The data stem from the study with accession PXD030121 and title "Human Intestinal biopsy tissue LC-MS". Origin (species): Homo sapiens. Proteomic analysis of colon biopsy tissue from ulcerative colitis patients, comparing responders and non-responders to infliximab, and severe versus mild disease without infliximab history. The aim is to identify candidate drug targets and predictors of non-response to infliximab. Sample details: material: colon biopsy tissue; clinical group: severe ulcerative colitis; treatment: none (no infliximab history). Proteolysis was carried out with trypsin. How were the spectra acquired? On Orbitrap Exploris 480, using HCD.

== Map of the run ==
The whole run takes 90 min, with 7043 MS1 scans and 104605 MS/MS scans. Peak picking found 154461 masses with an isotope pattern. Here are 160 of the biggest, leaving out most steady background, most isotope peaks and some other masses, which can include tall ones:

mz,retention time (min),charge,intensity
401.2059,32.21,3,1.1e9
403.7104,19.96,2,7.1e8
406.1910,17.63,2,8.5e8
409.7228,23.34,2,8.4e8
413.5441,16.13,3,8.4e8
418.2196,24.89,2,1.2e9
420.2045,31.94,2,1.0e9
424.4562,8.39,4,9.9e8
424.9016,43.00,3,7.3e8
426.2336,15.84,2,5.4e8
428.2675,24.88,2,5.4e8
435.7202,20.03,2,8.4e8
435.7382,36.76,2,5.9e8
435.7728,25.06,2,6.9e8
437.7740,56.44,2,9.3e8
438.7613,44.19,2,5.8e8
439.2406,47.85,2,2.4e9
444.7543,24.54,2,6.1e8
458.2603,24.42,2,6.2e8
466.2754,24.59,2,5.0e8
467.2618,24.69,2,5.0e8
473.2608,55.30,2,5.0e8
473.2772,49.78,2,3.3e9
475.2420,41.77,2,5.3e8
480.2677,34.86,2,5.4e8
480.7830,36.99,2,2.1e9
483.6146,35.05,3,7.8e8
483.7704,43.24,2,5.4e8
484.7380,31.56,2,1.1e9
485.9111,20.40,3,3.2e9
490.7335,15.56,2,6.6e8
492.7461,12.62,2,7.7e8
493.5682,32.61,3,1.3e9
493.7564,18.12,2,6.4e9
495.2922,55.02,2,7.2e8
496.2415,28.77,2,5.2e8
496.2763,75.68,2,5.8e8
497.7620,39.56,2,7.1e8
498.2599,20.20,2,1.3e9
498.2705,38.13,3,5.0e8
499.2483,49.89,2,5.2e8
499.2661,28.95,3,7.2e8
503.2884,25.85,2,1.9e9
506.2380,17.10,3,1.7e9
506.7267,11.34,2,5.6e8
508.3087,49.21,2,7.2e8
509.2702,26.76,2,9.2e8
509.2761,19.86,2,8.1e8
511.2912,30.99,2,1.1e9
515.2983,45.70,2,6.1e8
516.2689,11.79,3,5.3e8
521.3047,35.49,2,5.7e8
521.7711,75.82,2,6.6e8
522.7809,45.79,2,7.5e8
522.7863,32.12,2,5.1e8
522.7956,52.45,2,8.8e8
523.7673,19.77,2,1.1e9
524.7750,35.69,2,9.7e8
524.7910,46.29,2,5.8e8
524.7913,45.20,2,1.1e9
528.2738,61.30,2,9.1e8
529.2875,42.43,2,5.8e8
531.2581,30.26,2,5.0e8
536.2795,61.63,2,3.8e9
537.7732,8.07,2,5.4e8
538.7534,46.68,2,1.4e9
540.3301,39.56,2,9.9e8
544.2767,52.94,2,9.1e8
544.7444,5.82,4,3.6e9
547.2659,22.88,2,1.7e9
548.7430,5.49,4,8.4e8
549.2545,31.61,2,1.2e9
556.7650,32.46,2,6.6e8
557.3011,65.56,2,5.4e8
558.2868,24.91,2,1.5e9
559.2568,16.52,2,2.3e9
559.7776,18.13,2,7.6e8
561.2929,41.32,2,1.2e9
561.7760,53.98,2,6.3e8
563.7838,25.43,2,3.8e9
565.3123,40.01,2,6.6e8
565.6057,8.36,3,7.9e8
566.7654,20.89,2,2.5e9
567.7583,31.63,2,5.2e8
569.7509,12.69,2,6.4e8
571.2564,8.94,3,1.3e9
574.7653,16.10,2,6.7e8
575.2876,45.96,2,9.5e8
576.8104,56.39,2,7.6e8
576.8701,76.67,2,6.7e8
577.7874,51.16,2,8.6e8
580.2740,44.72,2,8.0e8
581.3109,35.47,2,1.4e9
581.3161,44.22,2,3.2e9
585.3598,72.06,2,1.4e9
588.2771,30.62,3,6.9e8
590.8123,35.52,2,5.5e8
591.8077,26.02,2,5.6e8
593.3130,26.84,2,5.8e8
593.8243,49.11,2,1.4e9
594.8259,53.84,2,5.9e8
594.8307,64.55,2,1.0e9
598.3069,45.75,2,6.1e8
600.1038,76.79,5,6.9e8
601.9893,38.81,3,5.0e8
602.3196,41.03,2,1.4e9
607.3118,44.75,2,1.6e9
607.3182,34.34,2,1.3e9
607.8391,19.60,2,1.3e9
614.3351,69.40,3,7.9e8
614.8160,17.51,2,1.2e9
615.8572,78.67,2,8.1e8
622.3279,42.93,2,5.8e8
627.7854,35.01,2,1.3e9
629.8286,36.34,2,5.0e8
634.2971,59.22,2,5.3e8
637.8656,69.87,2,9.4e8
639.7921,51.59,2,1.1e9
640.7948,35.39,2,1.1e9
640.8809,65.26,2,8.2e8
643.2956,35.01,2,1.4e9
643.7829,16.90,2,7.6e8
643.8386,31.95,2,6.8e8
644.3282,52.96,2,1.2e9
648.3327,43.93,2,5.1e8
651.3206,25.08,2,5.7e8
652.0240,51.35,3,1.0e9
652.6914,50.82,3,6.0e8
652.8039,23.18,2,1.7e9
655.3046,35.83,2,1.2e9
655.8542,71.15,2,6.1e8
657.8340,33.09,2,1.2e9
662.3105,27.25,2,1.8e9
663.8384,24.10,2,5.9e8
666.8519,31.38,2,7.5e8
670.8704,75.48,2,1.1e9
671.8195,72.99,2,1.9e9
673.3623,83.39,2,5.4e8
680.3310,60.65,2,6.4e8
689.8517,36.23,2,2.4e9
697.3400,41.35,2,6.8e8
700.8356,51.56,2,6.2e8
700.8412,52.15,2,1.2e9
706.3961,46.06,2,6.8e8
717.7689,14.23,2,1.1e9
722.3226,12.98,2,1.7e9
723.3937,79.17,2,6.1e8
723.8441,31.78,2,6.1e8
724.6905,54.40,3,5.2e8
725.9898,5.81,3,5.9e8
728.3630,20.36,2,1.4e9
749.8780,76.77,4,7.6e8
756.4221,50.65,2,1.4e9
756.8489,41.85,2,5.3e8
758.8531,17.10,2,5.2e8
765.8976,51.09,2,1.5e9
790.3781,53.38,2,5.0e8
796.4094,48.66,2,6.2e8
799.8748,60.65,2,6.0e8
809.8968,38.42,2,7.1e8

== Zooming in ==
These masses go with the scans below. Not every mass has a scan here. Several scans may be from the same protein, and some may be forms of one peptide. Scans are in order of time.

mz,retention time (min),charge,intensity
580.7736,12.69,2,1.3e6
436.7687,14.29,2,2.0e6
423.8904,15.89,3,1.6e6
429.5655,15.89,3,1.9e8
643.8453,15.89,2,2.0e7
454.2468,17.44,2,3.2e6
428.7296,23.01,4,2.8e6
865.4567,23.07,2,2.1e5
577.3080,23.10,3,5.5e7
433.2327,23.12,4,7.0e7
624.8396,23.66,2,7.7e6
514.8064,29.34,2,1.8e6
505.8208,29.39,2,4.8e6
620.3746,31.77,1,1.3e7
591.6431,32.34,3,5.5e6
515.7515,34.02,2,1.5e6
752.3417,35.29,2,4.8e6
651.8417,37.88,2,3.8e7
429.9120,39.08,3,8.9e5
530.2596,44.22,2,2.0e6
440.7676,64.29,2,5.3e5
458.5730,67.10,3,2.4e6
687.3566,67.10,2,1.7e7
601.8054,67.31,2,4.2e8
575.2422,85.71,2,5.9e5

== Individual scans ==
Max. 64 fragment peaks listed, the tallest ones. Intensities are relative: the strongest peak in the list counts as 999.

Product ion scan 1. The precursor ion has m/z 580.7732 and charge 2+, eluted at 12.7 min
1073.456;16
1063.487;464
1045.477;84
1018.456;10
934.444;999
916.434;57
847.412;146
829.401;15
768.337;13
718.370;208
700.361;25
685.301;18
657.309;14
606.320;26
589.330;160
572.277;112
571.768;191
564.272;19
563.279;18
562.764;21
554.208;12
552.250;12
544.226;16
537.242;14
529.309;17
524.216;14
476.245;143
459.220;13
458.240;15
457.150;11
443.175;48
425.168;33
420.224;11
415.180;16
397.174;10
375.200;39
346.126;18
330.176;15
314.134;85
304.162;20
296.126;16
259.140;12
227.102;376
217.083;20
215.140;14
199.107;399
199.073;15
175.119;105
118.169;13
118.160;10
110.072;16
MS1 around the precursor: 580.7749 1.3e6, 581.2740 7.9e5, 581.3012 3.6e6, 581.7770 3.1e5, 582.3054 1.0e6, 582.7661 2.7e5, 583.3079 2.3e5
Shortlist:
1) PESEELTAER, confident, 99%
Protein: Protein disulfide-isomerase (P4HB, P07237)
What each peak is: y1 = 175.119, y2 = 304.162, y3 = 375.200, y4 = 476.245, y5 = 589.330, y6 = 718.370, y7 = 847.412, y8 = 934.444, y9 = 1063.487, b2 = 227.102, b3 = 314.134, b4 = 443.175, b6 = 685.301, y4-NH3 = 459.220, y6-H2O = 700.361, y7-H2O = 829.401, y8-H2O = 916.434, y9-H2O = 1045.477, b3-H2O = 296.126, b4-H2O = 425.168, b5-H2O = 554.208, b7-H2O = 768.337, a2 = 199.107, a4 = 415.180, a6 = 657.309, p-H2O++ = 571.768, int. LT = 215.140, int. ES = 217.083, int. ESE = 346.126

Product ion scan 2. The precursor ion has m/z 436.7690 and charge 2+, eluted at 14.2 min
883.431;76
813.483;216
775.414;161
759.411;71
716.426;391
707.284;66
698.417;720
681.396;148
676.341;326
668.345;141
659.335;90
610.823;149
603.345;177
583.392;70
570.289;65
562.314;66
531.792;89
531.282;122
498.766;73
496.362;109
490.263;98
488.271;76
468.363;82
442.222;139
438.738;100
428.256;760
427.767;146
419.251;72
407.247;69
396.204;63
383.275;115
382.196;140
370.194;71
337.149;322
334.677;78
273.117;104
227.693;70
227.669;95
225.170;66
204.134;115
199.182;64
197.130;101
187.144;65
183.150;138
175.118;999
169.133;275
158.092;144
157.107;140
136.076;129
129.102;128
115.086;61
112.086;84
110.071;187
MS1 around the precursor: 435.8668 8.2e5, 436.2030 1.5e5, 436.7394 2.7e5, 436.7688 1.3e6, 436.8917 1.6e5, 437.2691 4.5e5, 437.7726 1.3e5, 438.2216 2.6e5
Shortlist:
1) RLIISDR, confident, 99%
Protein: Adenylosuccinate synthetase isozyme 2 (ADSS2, P30520) (or a close relative)
What each peak is: y1 = 175.118, y4 = 490.263, y5 = 603.345, y6 = 716.426, b3 = 383.275, b4 = 496.362, b5 = 583.392, b6 = 698.417, y1-H2O = 157.107, y1-NH3 = 158.092, y2-NH3 = 273.117, b6-NH3 = 681.396, a4 = 468.363, p-H2O++ = 427.767, p-NH3++ = 428.256, immonium R-NH3 = 112.086

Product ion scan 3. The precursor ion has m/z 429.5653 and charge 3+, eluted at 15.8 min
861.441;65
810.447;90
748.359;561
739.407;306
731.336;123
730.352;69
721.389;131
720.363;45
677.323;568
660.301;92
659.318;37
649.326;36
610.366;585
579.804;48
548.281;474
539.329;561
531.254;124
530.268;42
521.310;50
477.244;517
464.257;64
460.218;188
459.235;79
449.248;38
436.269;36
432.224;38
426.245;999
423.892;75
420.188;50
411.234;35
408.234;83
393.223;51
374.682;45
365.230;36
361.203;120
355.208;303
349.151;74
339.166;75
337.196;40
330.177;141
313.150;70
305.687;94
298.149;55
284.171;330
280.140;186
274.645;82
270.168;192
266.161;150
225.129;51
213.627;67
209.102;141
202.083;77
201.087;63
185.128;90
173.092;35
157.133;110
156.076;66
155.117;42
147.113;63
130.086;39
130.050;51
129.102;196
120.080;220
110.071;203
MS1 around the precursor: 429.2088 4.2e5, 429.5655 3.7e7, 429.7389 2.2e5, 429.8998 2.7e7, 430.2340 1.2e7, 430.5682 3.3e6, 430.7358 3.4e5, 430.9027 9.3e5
Shortlist:
1) KSNFAEALAAHK, confident, 99%
Protein: Protein disulfide-isomerase (P4HB, P07237)
What each peak is: y1 = 147.113, y2 = 284.171, y3 = 355.208, y4 = 426.245, y4++ = 213.627, y5 = 539.329, y5++ = 270.168, y6 = 610.366, y6++ = 305.687, y7 = 739.407, y8 = 810.447, y11++ = 579.804, b3 = 330.177, b4 = 477.244, b5 = 548.281, b5++ = 274.645, b6 = 677.323, b6++ = 339.166, b7 = 748.359, b7++ = 374.682, b8 = 861.441, y1-H2O = 129.102, y1-NH3 = 130.086, y2-H2O = 266.161, y3-H2O = 337.196, y4-H2O = 408.234, y7-H2O++ = 361.203, b3-NH3 = 313.150, b4-H2O = 459.235, b4-NH3 = 460.218, b5-H2O = 530.268, b5-NH3 = 531.254, b6-H2O = 659.318, b6-NH3 = 660.301, b7-H2O = 730.352, b7-NH3 = 731.336, a4 = 449.248, a6 = 649.326, a7 = 720.363, p-NH3+++ = 423.892, int. AL-CO = 157.133, int. AE-CO = 173.092, int. AL = 185.128, int. AE = 201.087, int. SN = 202.083, int. AH = 209.102, int. AAH = 280.140, int. SNF = 349.151, int. LAAH = 393.223, int. SNFA = 420.188, immonium H = 110.071, immonium F = 120.080

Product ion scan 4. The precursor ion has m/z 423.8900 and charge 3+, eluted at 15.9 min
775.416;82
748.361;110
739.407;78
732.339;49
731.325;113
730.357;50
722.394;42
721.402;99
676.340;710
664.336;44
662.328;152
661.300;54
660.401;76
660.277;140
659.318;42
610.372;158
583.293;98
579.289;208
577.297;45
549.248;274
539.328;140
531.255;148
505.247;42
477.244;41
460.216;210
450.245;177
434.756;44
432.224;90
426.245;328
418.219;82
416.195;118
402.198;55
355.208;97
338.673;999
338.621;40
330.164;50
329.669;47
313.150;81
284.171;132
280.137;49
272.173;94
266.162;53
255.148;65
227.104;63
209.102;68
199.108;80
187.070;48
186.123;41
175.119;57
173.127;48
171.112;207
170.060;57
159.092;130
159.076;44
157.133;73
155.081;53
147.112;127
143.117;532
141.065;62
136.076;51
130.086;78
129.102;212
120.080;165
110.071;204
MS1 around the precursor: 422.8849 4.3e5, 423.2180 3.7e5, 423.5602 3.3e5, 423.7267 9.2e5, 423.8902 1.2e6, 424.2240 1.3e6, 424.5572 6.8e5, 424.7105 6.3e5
Relative to scan 3, the neutral mass is about 17.03 Da lighter. Shared peaks include that scan's y1, y2, y3, y4, y5, y6 and y7. Moved by the same mass: that scan's b3 to 313.150, b4 to 460.216, b5 to 531.255.
Shortlist:
1) KSN[-17.0265]FAEALAAHK, possible, 60%
Protein: Protein disulfide-isomerase (P4HB, P07237), if the peptide is right
What each peak is: y1 = 147.112, y2 = 284.171, y3 = 355.208, y4 = 426.245, y5 = 539.328, y6 = 610.372, y7 = 739.407, b3 = 313.150, b4 = 460.216, b5 = 531.255, y1-H2O = 129.102, y1-NH3 = 130.086, y2-H2O = 266.162, y7-H2O = 721.402, b2-NH3 = 199.108, a4 = 432.224, p-NH3+++ = 418.219, int. AAH = 280.137, immonium H = 110.071, immonium F = 120.080

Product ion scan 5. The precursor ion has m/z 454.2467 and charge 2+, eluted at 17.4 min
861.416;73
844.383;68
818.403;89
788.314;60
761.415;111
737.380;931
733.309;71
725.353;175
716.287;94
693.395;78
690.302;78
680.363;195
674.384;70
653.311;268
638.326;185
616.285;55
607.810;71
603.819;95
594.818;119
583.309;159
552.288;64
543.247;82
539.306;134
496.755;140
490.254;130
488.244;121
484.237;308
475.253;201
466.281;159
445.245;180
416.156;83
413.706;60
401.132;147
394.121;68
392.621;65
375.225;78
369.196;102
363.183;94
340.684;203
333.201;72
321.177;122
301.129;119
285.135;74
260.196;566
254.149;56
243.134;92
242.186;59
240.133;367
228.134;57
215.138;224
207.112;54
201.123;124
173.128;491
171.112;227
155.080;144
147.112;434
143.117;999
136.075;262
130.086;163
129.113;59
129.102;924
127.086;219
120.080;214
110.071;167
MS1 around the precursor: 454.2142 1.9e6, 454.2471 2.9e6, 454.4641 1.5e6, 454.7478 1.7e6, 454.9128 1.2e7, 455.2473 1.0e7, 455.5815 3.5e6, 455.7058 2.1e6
Shortlist:
1) GIGPVYSSK, confident, 99%
Protein: Adenylosuccinate synthetase isozyme 2 (ADSS2, P30520)
What each peak is: y1 = 147.112, y3 = 321.177, y4 = 484.237, y5 = 583.309, y6 = 680.363, y6++ = 340.684, y7 = 737.380, y7++ = 369.196, b2 = 171.112, b3 = 228.134, y1-H2O = 129.102, y1-NH3 = 130.086, a2 = 143.117, p-H2O++ = 445.245, int. GPV = 254.149, immonium Y = 136.075

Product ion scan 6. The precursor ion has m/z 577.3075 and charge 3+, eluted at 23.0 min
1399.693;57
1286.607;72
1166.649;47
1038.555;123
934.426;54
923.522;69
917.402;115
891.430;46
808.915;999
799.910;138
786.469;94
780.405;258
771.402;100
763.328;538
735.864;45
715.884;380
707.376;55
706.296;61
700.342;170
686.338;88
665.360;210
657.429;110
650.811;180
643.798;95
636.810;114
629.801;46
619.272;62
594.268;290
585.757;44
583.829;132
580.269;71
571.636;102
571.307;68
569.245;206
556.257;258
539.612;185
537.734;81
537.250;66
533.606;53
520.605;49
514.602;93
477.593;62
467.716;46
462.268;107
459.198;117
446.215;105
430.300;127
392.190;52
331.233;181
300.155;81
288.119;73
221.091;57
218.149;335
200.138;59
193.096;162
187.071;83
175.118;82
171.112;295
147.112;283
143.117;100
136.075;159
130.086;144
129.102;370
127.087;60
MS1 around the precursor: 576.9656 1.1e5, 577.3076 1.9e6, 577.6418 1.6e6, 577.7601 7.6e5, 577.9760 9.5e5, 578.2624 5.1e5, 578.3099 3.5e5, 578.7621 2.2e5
Shortlist:
1) LGETYKDHENIVIAK, confident, 99%
Protein: Protein disulfide-isomerase (P4HB, P07237)
What each peak is: y1 = 147.112, y2 = 218.149, y3 = 331.233, y4 = 430.300, y6 = 657.429, y7 = 786.469, y8 = 923.522, y8++ = 462.268, y9 = 1038.555, y10 = 1166.649, y10++ = 583.829, y11++ = 665.360, y12++ = 715.884, y12+++ = 477.593, y13++ = 780.405, y13+++ = 520.605, y14++ = 808.915, y14+++ = 539.612, b2 = 171.112, b3 = 300.155, b9++ = 537.250, b10++ = 594.268, b11++ = 650.811, b12 = 1399.693, b12++ = 700.342, y1-H2O = 129.102, y1-NH3 = 130.086, y2-H2O = 200.138, y12-NH3++ = 707.376, y13-H2O++ = 771.402, y14-H2O++ = 799.910, b10-NH3++ = 585.757, a2 = 143.117, p-H2O+++ = 571.307, p-NH3+++ = 571.636, int. GE = 187.071, int. GET = 288.119, immonium Y = 136.075

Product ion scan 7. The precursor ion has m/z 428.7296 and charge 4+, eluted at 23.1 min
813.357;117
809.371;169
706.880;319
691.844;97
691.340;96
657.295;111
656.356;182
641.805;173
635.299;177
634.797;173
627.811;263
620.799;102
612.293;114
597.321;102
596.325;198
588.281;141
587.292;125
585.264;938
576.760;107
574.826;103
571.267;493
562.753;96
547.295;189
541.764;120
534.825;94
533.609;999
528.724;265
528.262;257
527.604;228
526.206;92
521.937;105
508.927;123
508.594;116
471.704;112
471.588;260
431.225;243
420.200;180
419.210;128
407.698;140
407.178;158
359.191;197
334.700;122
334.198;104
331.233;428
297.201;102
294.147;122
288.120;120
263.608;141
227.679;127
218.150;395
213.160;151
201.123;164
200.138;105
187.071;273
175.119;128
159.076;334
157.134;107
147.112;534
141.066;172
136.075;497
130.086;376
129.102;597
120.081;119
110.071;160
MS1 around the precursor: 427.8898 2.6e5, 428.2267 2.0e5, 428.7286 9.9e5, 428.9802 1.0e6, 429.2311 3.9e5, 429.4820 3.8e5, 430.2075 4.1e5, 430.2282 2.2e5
Against scan 6, the neutral mass is about 18.01 Da lighter. Recurring here: scan 6's y1, y2 and y3. Moved by the same mass, divided by the ion's charge: scan 6's b10++ to 585.264, b11++ to 641.805, b12++ to 691.340, y10++ to 574.826, y11++ to 656.356.
Shortlist:
1) LGETYKD[-18.0106]HENIVIAK, possible, 55%
2) LGETYKDHE[-18.0106]NIVIAK, unlikely, 30%
Localization is not certain.
Protein: Protein disulfide-isomerase (P4HB, P07237)
What each peak is (top candidate): y1 = 147.112, y2 = 218.150, y3 = 331.233, y10++ = 574.826, y11++ = 656.356, y12++ = 706.880, y12+++ = 471.588, y14+++ = 533.609, b10++ = 585.264, b11++ = 641.805, b12++ = 691.340, y1-H2O = 129.102, y1-NH3 = 130.086, y2-H2O = 200.138, y2-NH3 = 201.123, int. GE-CO = 159.076, int. GE = 187.071, int. IV = 213.160, int. GET = 288.120, immonium H = 110.071, immonium Y = 136.075, b12++ isotope = 691.844

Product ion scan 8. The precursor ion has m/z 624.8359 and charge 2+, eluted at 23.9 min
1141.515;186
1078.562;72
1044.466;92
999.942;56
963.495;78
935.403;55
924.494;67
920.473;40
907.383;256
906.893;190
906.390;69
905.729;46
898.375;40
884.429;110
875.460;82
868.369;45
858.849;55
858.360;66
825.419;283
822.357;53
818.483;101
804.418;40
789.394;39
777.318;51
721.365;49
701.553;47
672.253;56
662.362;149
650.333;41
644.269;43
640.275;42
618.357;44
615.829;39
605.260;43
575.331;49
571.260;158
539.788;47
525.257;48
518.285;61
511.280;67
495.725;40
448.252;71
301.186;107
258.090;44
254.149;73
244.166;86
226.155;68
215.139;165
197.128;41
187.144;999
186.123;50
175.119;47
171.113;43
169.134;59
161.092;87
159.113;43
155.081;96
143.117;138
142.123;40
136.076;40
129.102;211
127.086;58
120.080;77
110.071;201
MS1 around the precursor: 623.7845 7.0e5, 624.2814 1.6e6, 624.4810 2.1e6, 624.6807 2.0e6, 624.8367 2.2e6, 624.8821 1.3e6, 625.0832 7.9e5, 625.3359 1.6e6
Against scan 5, the neutral mass is about 341.18 Da heavier. The peaks in common include that scan's b2. Moved by the same mass, divided by the ion's charge: scan 5's y3 to 662.362 (y6 here), y4 to 825.419 (y7 here), y5 to 924.494 (y8 here), y6++ to 511.280 (y9++ here), y7 to 1078.562 (y10 here).
Shortlist:
1) GIGPVYSSK[+43.0058]AAR, probable, 85%
Protein: Adenylosuccinate synthetase isozyme 2 (ADSS2, P30520)
What each peak is: y1 = 175.119, y5 = 575.331, y6 = 662.362, y7 = 825.419, y8 = 924.494, y9++ = 511.280, y10 = 1078.562, y10++ = 539.788, b2 = 171.113, a2 = 143.117, p-H2O++ = 615.829, immonium Y = 136.076

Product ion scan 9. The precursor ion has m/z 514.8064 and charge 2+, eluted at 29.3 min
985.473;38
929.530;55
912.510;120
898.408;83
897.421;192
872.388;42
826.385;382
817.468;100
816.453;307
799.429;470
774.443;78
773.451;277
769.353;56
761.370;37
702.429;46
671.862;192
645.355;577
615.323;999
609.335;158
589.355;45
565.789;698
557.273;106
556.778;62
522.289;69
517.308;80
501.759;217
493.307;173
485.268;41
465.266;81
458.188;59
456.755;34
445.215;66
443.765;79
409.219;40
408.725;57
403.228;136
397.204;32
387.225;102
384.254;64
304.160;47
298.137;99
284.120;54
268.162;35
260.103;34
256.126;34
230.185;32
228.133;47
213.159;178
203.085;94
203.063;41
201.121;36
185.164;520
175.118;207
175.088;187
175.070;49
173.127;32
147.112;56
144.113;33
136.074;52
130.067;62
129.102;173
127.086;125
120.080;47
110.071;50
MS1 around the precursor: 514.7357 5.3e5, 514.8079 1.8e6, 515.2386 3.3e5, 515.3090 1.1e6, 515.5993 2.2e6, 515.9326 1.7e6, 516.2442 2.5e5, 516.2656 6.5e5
Shortlist:
1) VLK[+43.0058]EIVER, probable, 90%
Protein: Caprin-1 (CAPRIN1, Q14444)
What each peak is: y1 = 175.118, y2 = 304.160, y3 = 403.228, y5 = 645.355, y6 = 816.453, y6++ = 408.725, y7 = 929.530, y7++ = 465.266, b2 = 213.159, b3 = 384.254, y6-NH3 = 799.429, y7-NH3 = 912.510, y7-NH3++ = 456.755, a2 = 185.164

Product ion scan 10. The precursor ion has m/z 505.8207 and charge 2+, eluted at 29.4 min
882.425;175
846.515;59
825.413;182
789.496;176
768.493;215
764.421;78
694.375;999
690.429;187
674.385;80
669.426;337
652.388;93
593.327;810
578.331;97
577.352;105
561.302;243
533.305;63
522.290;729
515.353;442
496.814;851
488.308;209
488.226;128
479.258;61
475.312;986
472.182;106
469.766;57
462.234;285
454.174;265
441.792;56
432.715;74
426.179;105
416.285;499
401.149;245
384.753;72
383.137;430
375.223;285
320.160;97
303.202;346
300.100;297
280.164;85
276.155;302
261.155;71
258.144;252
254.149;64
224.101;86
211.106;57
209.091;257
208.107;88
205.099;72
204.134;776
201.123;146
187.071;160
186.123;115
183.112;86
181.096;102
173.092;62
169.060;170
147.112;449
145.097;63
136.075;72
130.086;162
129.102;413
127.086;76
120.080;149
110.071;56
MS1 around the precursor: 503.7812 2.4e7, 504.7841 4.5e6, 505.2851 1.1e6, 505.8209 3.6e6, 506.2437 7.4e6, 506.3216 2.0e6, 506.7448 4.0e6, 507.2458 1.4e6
Shortlist:
1) QPVK[+43.0058]VLVGK, probable, 90%
Protein: Protein disulfide-isomerase (P4HB, P07237)
What each peak is: y1 = 147.112, y2 = 204.134, y3 = 303.202, y4 = 416.285, y5 = 515.353, y8++ = 441.792, y1-H2O = 129.102, y1-NH3 = 130.086, y2-H2O = 186.123, y6-NH3 = 669.426, y7-NH3 = 768.493, y7-NH3++ = 384.753, b2-H2O = 208.107, b2-NH3 = 209.091, b4-NH3 = 479.258, b5-NH3 = 578.331, b6-H2O = 690.429, b7-H2O = 789.496, b8-H2O = 846.515, p-H2O++ = 496.814

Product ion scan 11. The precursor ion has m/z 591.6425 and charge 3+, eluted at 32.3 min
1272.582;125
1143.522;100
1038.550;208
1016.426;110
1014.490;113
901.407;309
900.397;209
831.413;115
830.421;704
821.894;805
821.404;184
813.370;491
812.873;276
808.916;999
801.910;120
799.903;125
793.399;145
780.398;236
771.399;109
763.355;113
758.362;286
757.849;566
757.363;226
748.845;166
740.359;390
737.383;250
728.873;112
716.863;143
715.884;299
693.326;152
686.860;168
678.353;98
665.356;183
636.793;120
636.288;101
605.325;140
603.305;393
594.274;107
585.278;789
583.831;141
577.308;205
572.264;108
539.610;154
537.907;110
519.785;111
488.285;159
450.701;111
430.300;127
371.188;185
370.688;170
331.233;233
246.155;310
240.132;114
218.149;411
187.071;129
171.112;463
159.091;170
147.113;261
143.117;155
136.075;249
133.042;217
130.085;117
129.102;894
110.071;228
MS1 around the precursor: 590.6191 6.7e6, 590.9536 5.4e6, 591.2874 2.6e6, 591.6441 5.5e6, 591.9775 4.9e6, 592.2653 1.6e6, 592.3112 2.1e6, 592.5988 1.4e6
Relative to scan 6, the neutral mass is about 43.01 Da heavier. Shared peaks include that scan's b2, y1, y2, y3, y4 and y9. Moved by the same mass, divided by the ion's charge: scan 6's y10++ to 605.325, y11++ to 686.860, y12++ to 737.383, y13++ to 801.910, y14++ to 830.421.
Shortlist:
1) LGETYK[+43.0058]DHENIVIAK, probable, 85%
Protein: Protein disulfide-isomerase (P4HB, P07237)
What each peak is: y1 = 147.113, y2 = 218.149, y3 = 331.233, y4 = 430.300, y9 = 1038.550, y9++ = 519.785, y10++ = 605.325, y11++ = 686.860, y12++ = 737.383, y13++ = 801.910, y14++ = 830.421, b2 = 171.112, y1-H2O = 129.102, y1-NH3 = 130.085, y11-NH3++ = 678.353, y12-NH3++ = 728.873, y13-NH3++ = 793.399, y14-H2O++ = 821.404, y14-NH3++ = 821.894, a2 = 143.117, immonium H = 110.071, immonium Y = 136.075

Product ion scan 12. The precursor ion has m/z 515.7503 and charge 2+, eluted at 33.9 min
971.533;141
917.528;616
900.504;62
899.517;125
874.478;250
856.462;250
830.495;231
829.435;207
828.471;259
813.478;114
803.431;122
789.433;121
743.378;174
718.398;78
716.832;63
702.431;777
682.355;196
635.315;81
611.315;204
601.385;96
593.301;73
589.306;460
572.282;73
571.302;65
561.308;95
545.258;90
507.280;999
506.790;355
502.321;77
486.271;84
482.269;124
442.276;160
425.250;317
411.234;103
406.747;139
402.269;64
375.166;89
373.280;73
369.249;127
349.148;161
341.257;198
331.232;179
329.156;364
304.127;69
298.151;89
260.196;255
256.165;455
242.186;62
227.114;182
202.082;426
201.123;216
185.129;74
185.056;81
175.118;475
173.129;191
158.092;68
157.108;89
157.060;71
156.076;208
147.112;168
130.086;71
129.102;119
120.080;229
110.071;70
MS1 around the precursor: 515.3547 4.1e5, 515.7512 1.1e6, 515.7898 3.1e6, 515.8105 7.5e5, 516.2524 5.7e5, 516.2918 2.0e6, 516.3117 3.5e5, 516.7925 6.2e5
Shortlist:
1) SNFAEALAAH, confident, 99%
Protein: Protein disulfide-isomerase (P4HB, P07237)
What each peak is: y1 = 156.076, y2 = 227.114, y3 = 298.151, y4 = 411.234, y5 = 482.269, y6 = 611.315, y7 = 682.355, b2 = 202.082, b3 = 349.148, y6-H2O = 593.301, b2-NH3 = 185.056, immonium H = 110.071, immonium F = 120.080

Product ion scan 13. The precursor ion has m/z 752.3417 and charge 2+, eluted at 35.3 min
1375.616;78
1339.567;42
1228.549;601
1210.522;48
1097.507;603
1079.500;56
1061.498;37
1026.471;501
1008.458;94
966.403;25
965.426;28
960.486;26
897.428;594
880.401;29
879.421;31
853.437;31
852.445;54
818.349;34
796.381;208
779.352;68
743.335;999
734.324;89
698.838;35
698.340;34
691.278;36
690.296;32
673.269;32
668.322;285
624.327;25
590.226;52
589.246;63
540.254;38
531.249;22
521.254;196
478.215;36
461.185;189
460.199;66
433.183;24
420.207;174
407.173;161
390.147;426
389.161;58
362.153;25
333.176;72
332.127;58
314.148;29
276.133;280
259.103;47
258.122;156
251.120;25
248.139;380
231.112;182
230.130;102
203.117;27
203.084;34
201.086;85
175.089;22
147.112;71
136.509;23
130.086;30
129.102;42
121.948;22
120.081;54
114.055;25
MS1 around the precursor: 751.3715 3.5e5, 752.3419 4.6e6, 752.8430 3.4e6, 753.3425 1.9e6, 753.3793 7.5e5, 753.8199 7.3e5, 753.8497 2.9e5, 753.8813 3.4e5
Shortlist:
1) QFMAETQFTSGEK, confident, 99%
Protein: Caprin-1 (CAPRIN1, Q14444)
What each peak is: y1 = 147.112, y3 = 333.176, y4 = 420.207, y5 = 521.254, y6 = 668.322, y7 = 796.381, y8 = 897.428, y9 = 1026.471, y10 = 1097.507, y12 = 1375.616, b2 = 276.133, b3 = 407.173, b4 = 478.215, y1-H2O = 129.102, y1-NH3 = 130.086, y7-NH3 = 779.352, y8-H2O = 879.421, y8-NH3 = 880.401, y9-H2O = 1008.458, y10-H2O = 1079.500, y10-H2O++ = 540.254, b2-H2O = 258.122, b3-H2O = 389.161, b3-NH3 = 390.147, b4-H2O = 460.199, b4-NH3 = 461.185, b5-H2O = 589.246, b5-NH3 = 590.226, b6-H2O = 690.296, b6-NH3 = 691.278, b7-H2O = 818.349, b8-NH3 = 966.403, b11-H2O = 1210.522, b12-H2O = 1339.567, a2 = 248.139, p-H2O++ = 743.335, int. MA-CO = 175.089, int. AE = 201.086, int. MA = 203.084, int. MAE = 332.127, immonium F = 120.081

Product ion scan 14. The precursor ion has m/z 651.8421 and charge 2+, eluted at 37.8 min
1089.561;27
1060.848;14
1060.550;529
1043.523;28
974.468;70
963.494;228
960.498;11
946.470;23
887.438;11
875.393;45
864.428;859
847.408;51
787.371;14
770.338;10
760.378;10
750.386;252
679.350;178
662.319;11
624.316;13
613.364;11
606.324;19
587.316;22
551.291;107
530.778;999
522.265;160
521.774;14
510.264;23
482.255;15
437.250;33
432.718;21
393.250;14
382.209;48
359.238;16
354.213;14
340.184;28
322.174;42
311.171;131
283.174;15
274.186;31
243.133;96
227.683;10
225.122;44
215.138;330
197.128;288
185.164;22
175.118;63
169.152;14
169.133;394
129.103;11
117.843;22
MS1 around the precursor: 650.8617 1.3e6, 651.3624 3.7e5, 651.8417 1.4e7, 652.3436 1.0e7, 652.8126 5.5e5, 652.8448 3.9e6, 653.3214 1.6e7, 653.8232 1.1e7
Shortlist:
1) ELPVNAQNYVR, confident, 99%
Protein: Adenylosuccinate synthetase isozyme 2 (ADSS2, P30520)
What each peak is: y1 = 175.118, y2 = 274.186, y3 = 437.250, y4 = 551.291, y5 = 679.350, y6 = 750.386, y7 = 864.428, y7++ = 432.718, y8 = 963.494, y8++ = 482.255, y9 = 1060.550, y9++ = 530.778, y10++ = 587.316, b2 = 243.133, b3 = 340.184, y5-NH3 = 662.319, y7-NH3 = 847.408, y8-NH3 = 946.470, y9-NH3 = 1043.523, y9-NH3++ = 522.265, b2-H2O = 225.122, b3-H2O = 322.174, b6-H2O = 606.324, a2 = 215.138, int. PV-CO = 169.133, int. PV = 197.128, int. PVN = 311.171, int. PVNA = 382.209, int. PVNAQ = 510.264

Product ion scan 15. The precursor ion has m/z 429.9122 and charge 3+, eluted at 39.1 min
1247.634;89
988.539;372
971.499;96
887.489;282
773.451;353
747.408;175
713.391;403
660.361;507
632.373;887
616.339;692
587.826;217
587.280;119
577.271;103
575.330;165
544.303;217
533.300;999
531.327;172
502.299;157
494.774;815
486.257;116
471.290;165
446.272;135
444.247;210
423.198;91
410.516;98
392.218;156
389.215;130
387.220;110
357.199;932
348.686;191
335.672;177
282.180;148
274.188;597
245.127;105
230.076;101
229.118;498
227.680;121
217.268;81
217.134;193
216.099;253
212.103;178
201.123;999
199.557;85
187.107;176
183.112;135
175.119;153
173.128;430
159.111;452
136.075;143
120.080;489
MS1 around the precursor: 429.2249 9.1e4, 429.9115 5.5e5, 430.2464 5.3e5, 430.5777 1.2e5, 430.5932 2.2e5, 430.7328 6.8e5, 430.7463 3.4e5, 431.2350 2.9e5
Shortlist:
1) LSVTNLEDLKR, confident, 99%
Protein: Diacylglycerol lipase-beta (DAGLB, Q8NCG7)
What each peak is: y1 = 175.119, y4 = 531.327, y5 = 660.361, y6 = 773.451, y7 = 887.489, y7++ = 444.247, y8 = 988.539, y8++ = 494.774, y9++ = 544.303, y10++ = 587.826, y10+++ = 392.218, b2 = 201.123, y8-NH3 = 971.499, y8-NH3++ = 486.257, b2-H2O = 183.112, b3-H2O = 282.180, a2 = 173.128

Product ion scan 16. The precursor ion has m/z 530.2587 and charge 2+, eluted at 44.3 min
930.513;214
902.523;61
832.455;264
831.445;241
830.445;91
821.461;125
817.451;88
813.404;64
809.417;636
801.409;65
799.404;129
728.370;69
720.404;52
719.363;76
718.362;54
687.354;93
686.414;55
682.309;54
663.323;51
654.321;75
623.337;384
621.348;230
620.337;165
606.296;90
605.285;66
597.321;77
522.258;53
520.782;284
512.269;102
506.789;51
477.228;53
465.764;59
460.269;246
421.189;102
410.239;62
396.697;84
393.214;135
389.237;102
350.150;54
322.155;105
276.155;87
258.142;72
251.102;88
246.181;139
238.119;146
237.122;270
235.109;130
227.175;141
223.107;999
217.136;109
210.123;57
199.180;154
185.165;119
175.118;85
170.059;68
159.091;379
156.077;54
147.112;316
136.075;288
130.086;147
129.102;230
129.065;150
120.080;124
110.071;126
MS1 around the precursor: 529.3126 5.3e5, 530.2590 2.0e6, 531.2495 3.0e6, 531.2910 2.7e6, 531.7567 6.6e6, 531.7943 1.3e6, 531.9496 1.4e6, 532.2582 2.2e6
Shortlist:
1) SYWYALEK, confident, 99%
Protein: N-acetylglucosamine-6-sulfatase (GNS, P15586)
What each peak is: y1 = 147.112, y2 = 276.155, y3 = 389.237, y4 = 460.269, y5 = 623.337, y6 = 809.417, b2 = 251.102, y1-H2O = 129.102, y1-NH3 = 130.086, y2-H2O = 258.142, y6-NH3++ = 396.697, a2 = 223.107, int. YA = 235.109, int. YW-CO = 322.155, int. YW = 350.150, int. WYA = 421.189, immonium Y = 136.075, immonium W = 159.091

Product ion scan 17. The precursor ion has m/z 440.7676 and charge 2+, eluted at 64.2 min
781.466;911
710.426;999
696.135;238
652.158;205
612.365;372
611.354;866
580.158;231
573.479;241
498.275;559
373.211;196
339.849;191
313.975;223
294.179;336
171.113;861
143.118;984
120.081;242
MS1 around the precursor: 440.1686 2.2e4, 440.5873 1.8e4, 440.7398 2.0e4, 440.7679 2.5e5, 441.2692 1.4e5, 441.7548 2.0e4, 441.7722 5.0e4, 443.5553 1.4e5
Shortlist:
1) VAVIGFFK, confident, 99%
Protein: Protein disulfide-isomerase (P4HB, P07237)
What each peak is: y2 = 294.179, y4 = 498.275, y5 = 611.354, y6 = 710.426, y7 = 781.466, b2 = 171.113, a2 = 143.118, immonium F = 120.081

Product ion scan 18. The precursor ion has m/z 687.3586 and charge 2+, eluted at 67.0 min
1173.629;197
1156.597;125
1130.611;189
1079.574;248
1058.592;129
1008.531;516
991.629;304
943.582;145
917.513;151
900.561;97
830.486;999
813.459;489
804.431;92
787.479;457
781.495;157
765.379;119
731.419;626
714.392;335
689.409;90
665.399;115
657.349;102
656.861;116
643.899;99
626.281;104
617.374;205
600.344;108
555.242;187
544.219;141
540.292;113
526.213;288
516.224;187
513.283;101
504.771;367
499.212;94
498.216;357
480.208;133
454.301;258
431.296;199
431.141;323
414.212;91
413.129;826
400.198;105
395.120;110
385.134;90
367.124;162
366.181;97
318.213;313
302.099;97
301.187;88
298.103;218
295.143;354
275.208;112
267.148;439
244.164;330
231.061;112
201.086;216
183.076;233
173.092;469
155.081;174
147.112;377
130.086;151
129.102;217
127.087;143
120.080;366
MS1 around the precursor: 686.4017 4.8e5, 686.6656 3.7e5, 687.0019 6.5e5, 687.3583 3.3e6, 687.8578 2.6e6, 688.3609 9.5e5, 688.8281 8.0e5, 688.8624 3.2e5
Shortlist:
1) EADDIVNWLK[+43.0058]K, probable, 90%
Protein: Protein disulfide-isomerase (P4HB, P07237)
What each peak is: y1 = 147.112, y2 = 318.213, y3 = 431.296, y4 = 617.374, y5 = 731.419, y6 = 830.486, y8 = 1058.592, y9 = 1173.629, b2 = 201.086, b4 = 431.141, b5 = 544.219, y1-H2O = 129.102, y1-NH3 = 130.086, y2-NH3 = 301.187, y4-NH3 = 600.344, y5-NH3 = 714.392, y6-NH3 = 813.459, y9-NH3 = 1156.597, b2-H2O = 183.076, b3-H2O = 298.103, b4-H2O = 413.129, b5-H2O = 526.213, a2 = 173.092, int. DD = 231.061, int. ADD = 302.099, int. VNW = 400.198, int. NWL = 414.212, int. IVNW = 513.283

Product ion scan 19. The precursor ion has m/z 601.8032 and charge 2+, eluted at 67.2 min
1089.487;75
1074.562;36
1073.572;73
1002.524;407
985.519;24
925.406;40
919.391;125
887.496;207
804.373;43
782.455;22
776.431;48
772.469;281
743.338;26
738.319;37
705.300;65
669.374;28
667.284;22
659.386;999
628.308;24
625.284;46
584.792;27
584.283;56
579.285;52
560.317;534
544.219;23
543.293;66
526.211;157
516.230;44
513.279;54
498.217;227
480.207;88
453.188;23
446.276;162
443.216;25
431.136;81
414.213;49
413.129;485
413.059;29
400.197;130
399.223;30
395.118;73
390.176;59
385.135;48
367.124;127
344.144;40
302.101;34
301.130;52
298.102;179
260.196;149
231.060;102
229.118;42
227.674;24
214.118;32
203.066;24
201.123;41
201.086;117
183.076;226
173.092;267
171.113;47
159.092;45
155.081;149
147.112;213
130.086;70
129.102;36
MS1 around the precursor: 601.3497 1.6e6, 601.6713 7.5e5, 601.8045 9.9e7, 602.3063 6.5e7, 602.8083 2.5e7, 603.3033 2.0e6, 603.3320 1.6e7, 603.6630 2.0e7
Against scan 18, the neutral mass is about 171.11 Da lighter. Shared peaks include that scan's b2, b4, b5 and y1. Moved by the same mass: scan 18's y5 to 560.317 (y4 here), y6 to 659.386 (y5 here), y8 to 887.496 (y7 here), y9 to 1002.524 (y8 here).
Shortlist:
1) EADDIVNWLK, confident, 99%
Protein: Protein disulfide-isomerase (P4HB, P07237)
What each peak is: y1 = 147.112, y2 = 260.196, y3 = 446.276, y4 = 560.317, y5 = 659.386, y6 = 772.469, y7 = 887.496, y8 = 1002.524, b2 = 201.086, b4 = 431.136, b5 = 544.219, y1-H2O = 129.102, y1-NH3 = 130.086, y4-NH3 = 543.293, b2-H2O = 183.076, b3-H2O = 298.102, b4-H2O = 413.129, b5-H2O = 526.211, b6-H2O = 625.284, b8-H2O = 925.406, a2 = 173.092, a5 = 516.230, int. DI-CO = 201.123, int. DD-CO = 203.066, int. VN = 214.118, int. DI = 229.118, int. DD = 231.060, int. NW = 301.130, int. DDI = 344.144, int. VNW = 400.197, int. NWL = 414.213, int. DDIV = 443.216, int. IVNW = 513.279, immonium W = 159.092

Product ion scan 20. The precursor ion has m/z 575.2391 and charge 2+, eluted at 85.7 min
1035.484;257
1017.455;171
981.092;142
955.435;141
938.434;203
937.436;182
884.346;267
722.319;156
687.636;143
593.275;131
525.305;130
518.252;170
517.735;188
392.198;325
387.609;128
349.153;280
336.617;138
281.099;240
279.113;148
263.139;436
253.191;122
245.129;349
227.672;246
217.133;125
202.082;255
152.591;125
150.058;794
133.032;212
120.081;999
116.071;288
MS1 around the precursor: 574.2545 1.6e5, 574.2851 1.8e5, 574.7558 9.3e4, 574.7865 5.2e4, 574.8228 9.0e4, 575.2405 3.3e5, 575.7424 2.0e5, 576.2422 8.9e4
Shortlist:
1) SNFEPFFMM, confident, 99%
Protein: N-acetylglucosamine-6-sulfatase (GNS, P15586)
What each peak is: y1 = 150.058, y2 = 281.099, b2 = 202.082, b3 = 349.153, b6 = 722.319, int. PFF = 392.198, immonium F = 120.081

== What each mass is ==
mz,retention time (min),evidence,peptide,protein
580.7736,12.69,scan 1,PESEELTAER,P4HB
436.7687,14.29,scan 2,RLIISDR,ADSS2 (or a close relative)
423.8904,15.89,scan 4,KSN[-17.0265]FAEALAAHK (uncertain),"P4HB, if the peptide is right"
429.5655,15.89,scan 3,KSNFAEALAAHK,P4HB
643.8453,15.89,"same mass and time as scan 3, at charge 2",KSNFAEALAAHK,P4HB
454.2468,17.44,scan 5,GIGPVYSSK,ADSS2
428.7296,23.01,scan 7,LGETYKD[-18.0106]HENIVIAK (site uncertain),P4HB
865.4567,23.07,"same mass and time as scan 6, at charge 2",LGETYKDHENIVIAK,P4HB
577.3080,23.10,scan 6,LGETYKDHENIVIAK,P4HB
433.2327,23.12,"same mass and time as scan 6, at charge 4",LGETYKDHENIVIAK,P4HB
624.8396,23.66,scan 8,GIGPVYSSK[+43.0058]AAR,ADSS2
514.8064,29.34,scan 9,VLK[+43.0058]EIVER,CAPRIN1
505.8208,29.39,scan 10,QPVK[+43.0058]VLVGK,P4HB
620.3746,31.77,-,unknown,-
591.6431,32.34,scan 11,LGETYK[+43.0058]DHENIVIAK,P4HB
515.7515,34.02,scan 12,SNFAEALAAH,P4HB
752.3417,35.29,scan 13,QFMAETQFTSGEK,CAPRIN1
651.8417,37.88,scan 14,ELPVNAQNYVR,ADSS2
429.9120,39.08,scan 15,LSVTNLEDLKR,DAGLB
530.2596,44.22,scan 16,SYWYALEK,GNS
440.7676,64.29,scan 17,VAVIGFFK,P4HB
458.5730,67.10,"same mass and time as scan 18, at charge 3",EADDIVNWLK[+43.0058]K,P4HB
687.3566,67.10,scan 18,EADDIVNWLK[+43.0058]K,P4HB
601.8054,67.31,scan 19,EADDIVNWLK,P4HB
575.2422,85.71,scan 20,SNFEPFFMM,GNS

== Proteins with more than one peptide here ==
- Scans 1, 3, 6, 7, 10, 11, 12, 17, 18 and 19: 8 peptides of Protein disulfide-isomerase (P4HB, P07237). These scans cover residues 31-42, 121-131, 155-162, 329-338, 367-375 and 410-424 of its 508 residues. Scan 4 may belong here too.
- Scans 2, 5, 8 and 14: 4 peptides of Adenylosuccinate synthetase isozyme 2 (ADSS2, P30520). These scans cover residues 126-132, 165-176 and 420-430 of its 456 residues. 1 of the peptides could also come from a close relative.
- Scans 9 and 13: 2 peptides of Caprin-1 (CAPRIN1, Q14444). These scans cover residues 232-239 and 298-310 of its 709 residues.
- Scans 16 and 20: 2 peptides of N-acetylglucosamine-6-sulfatase (GNS, P15586). These scans cover residues 170-177 and 220-228 of its 552 residues.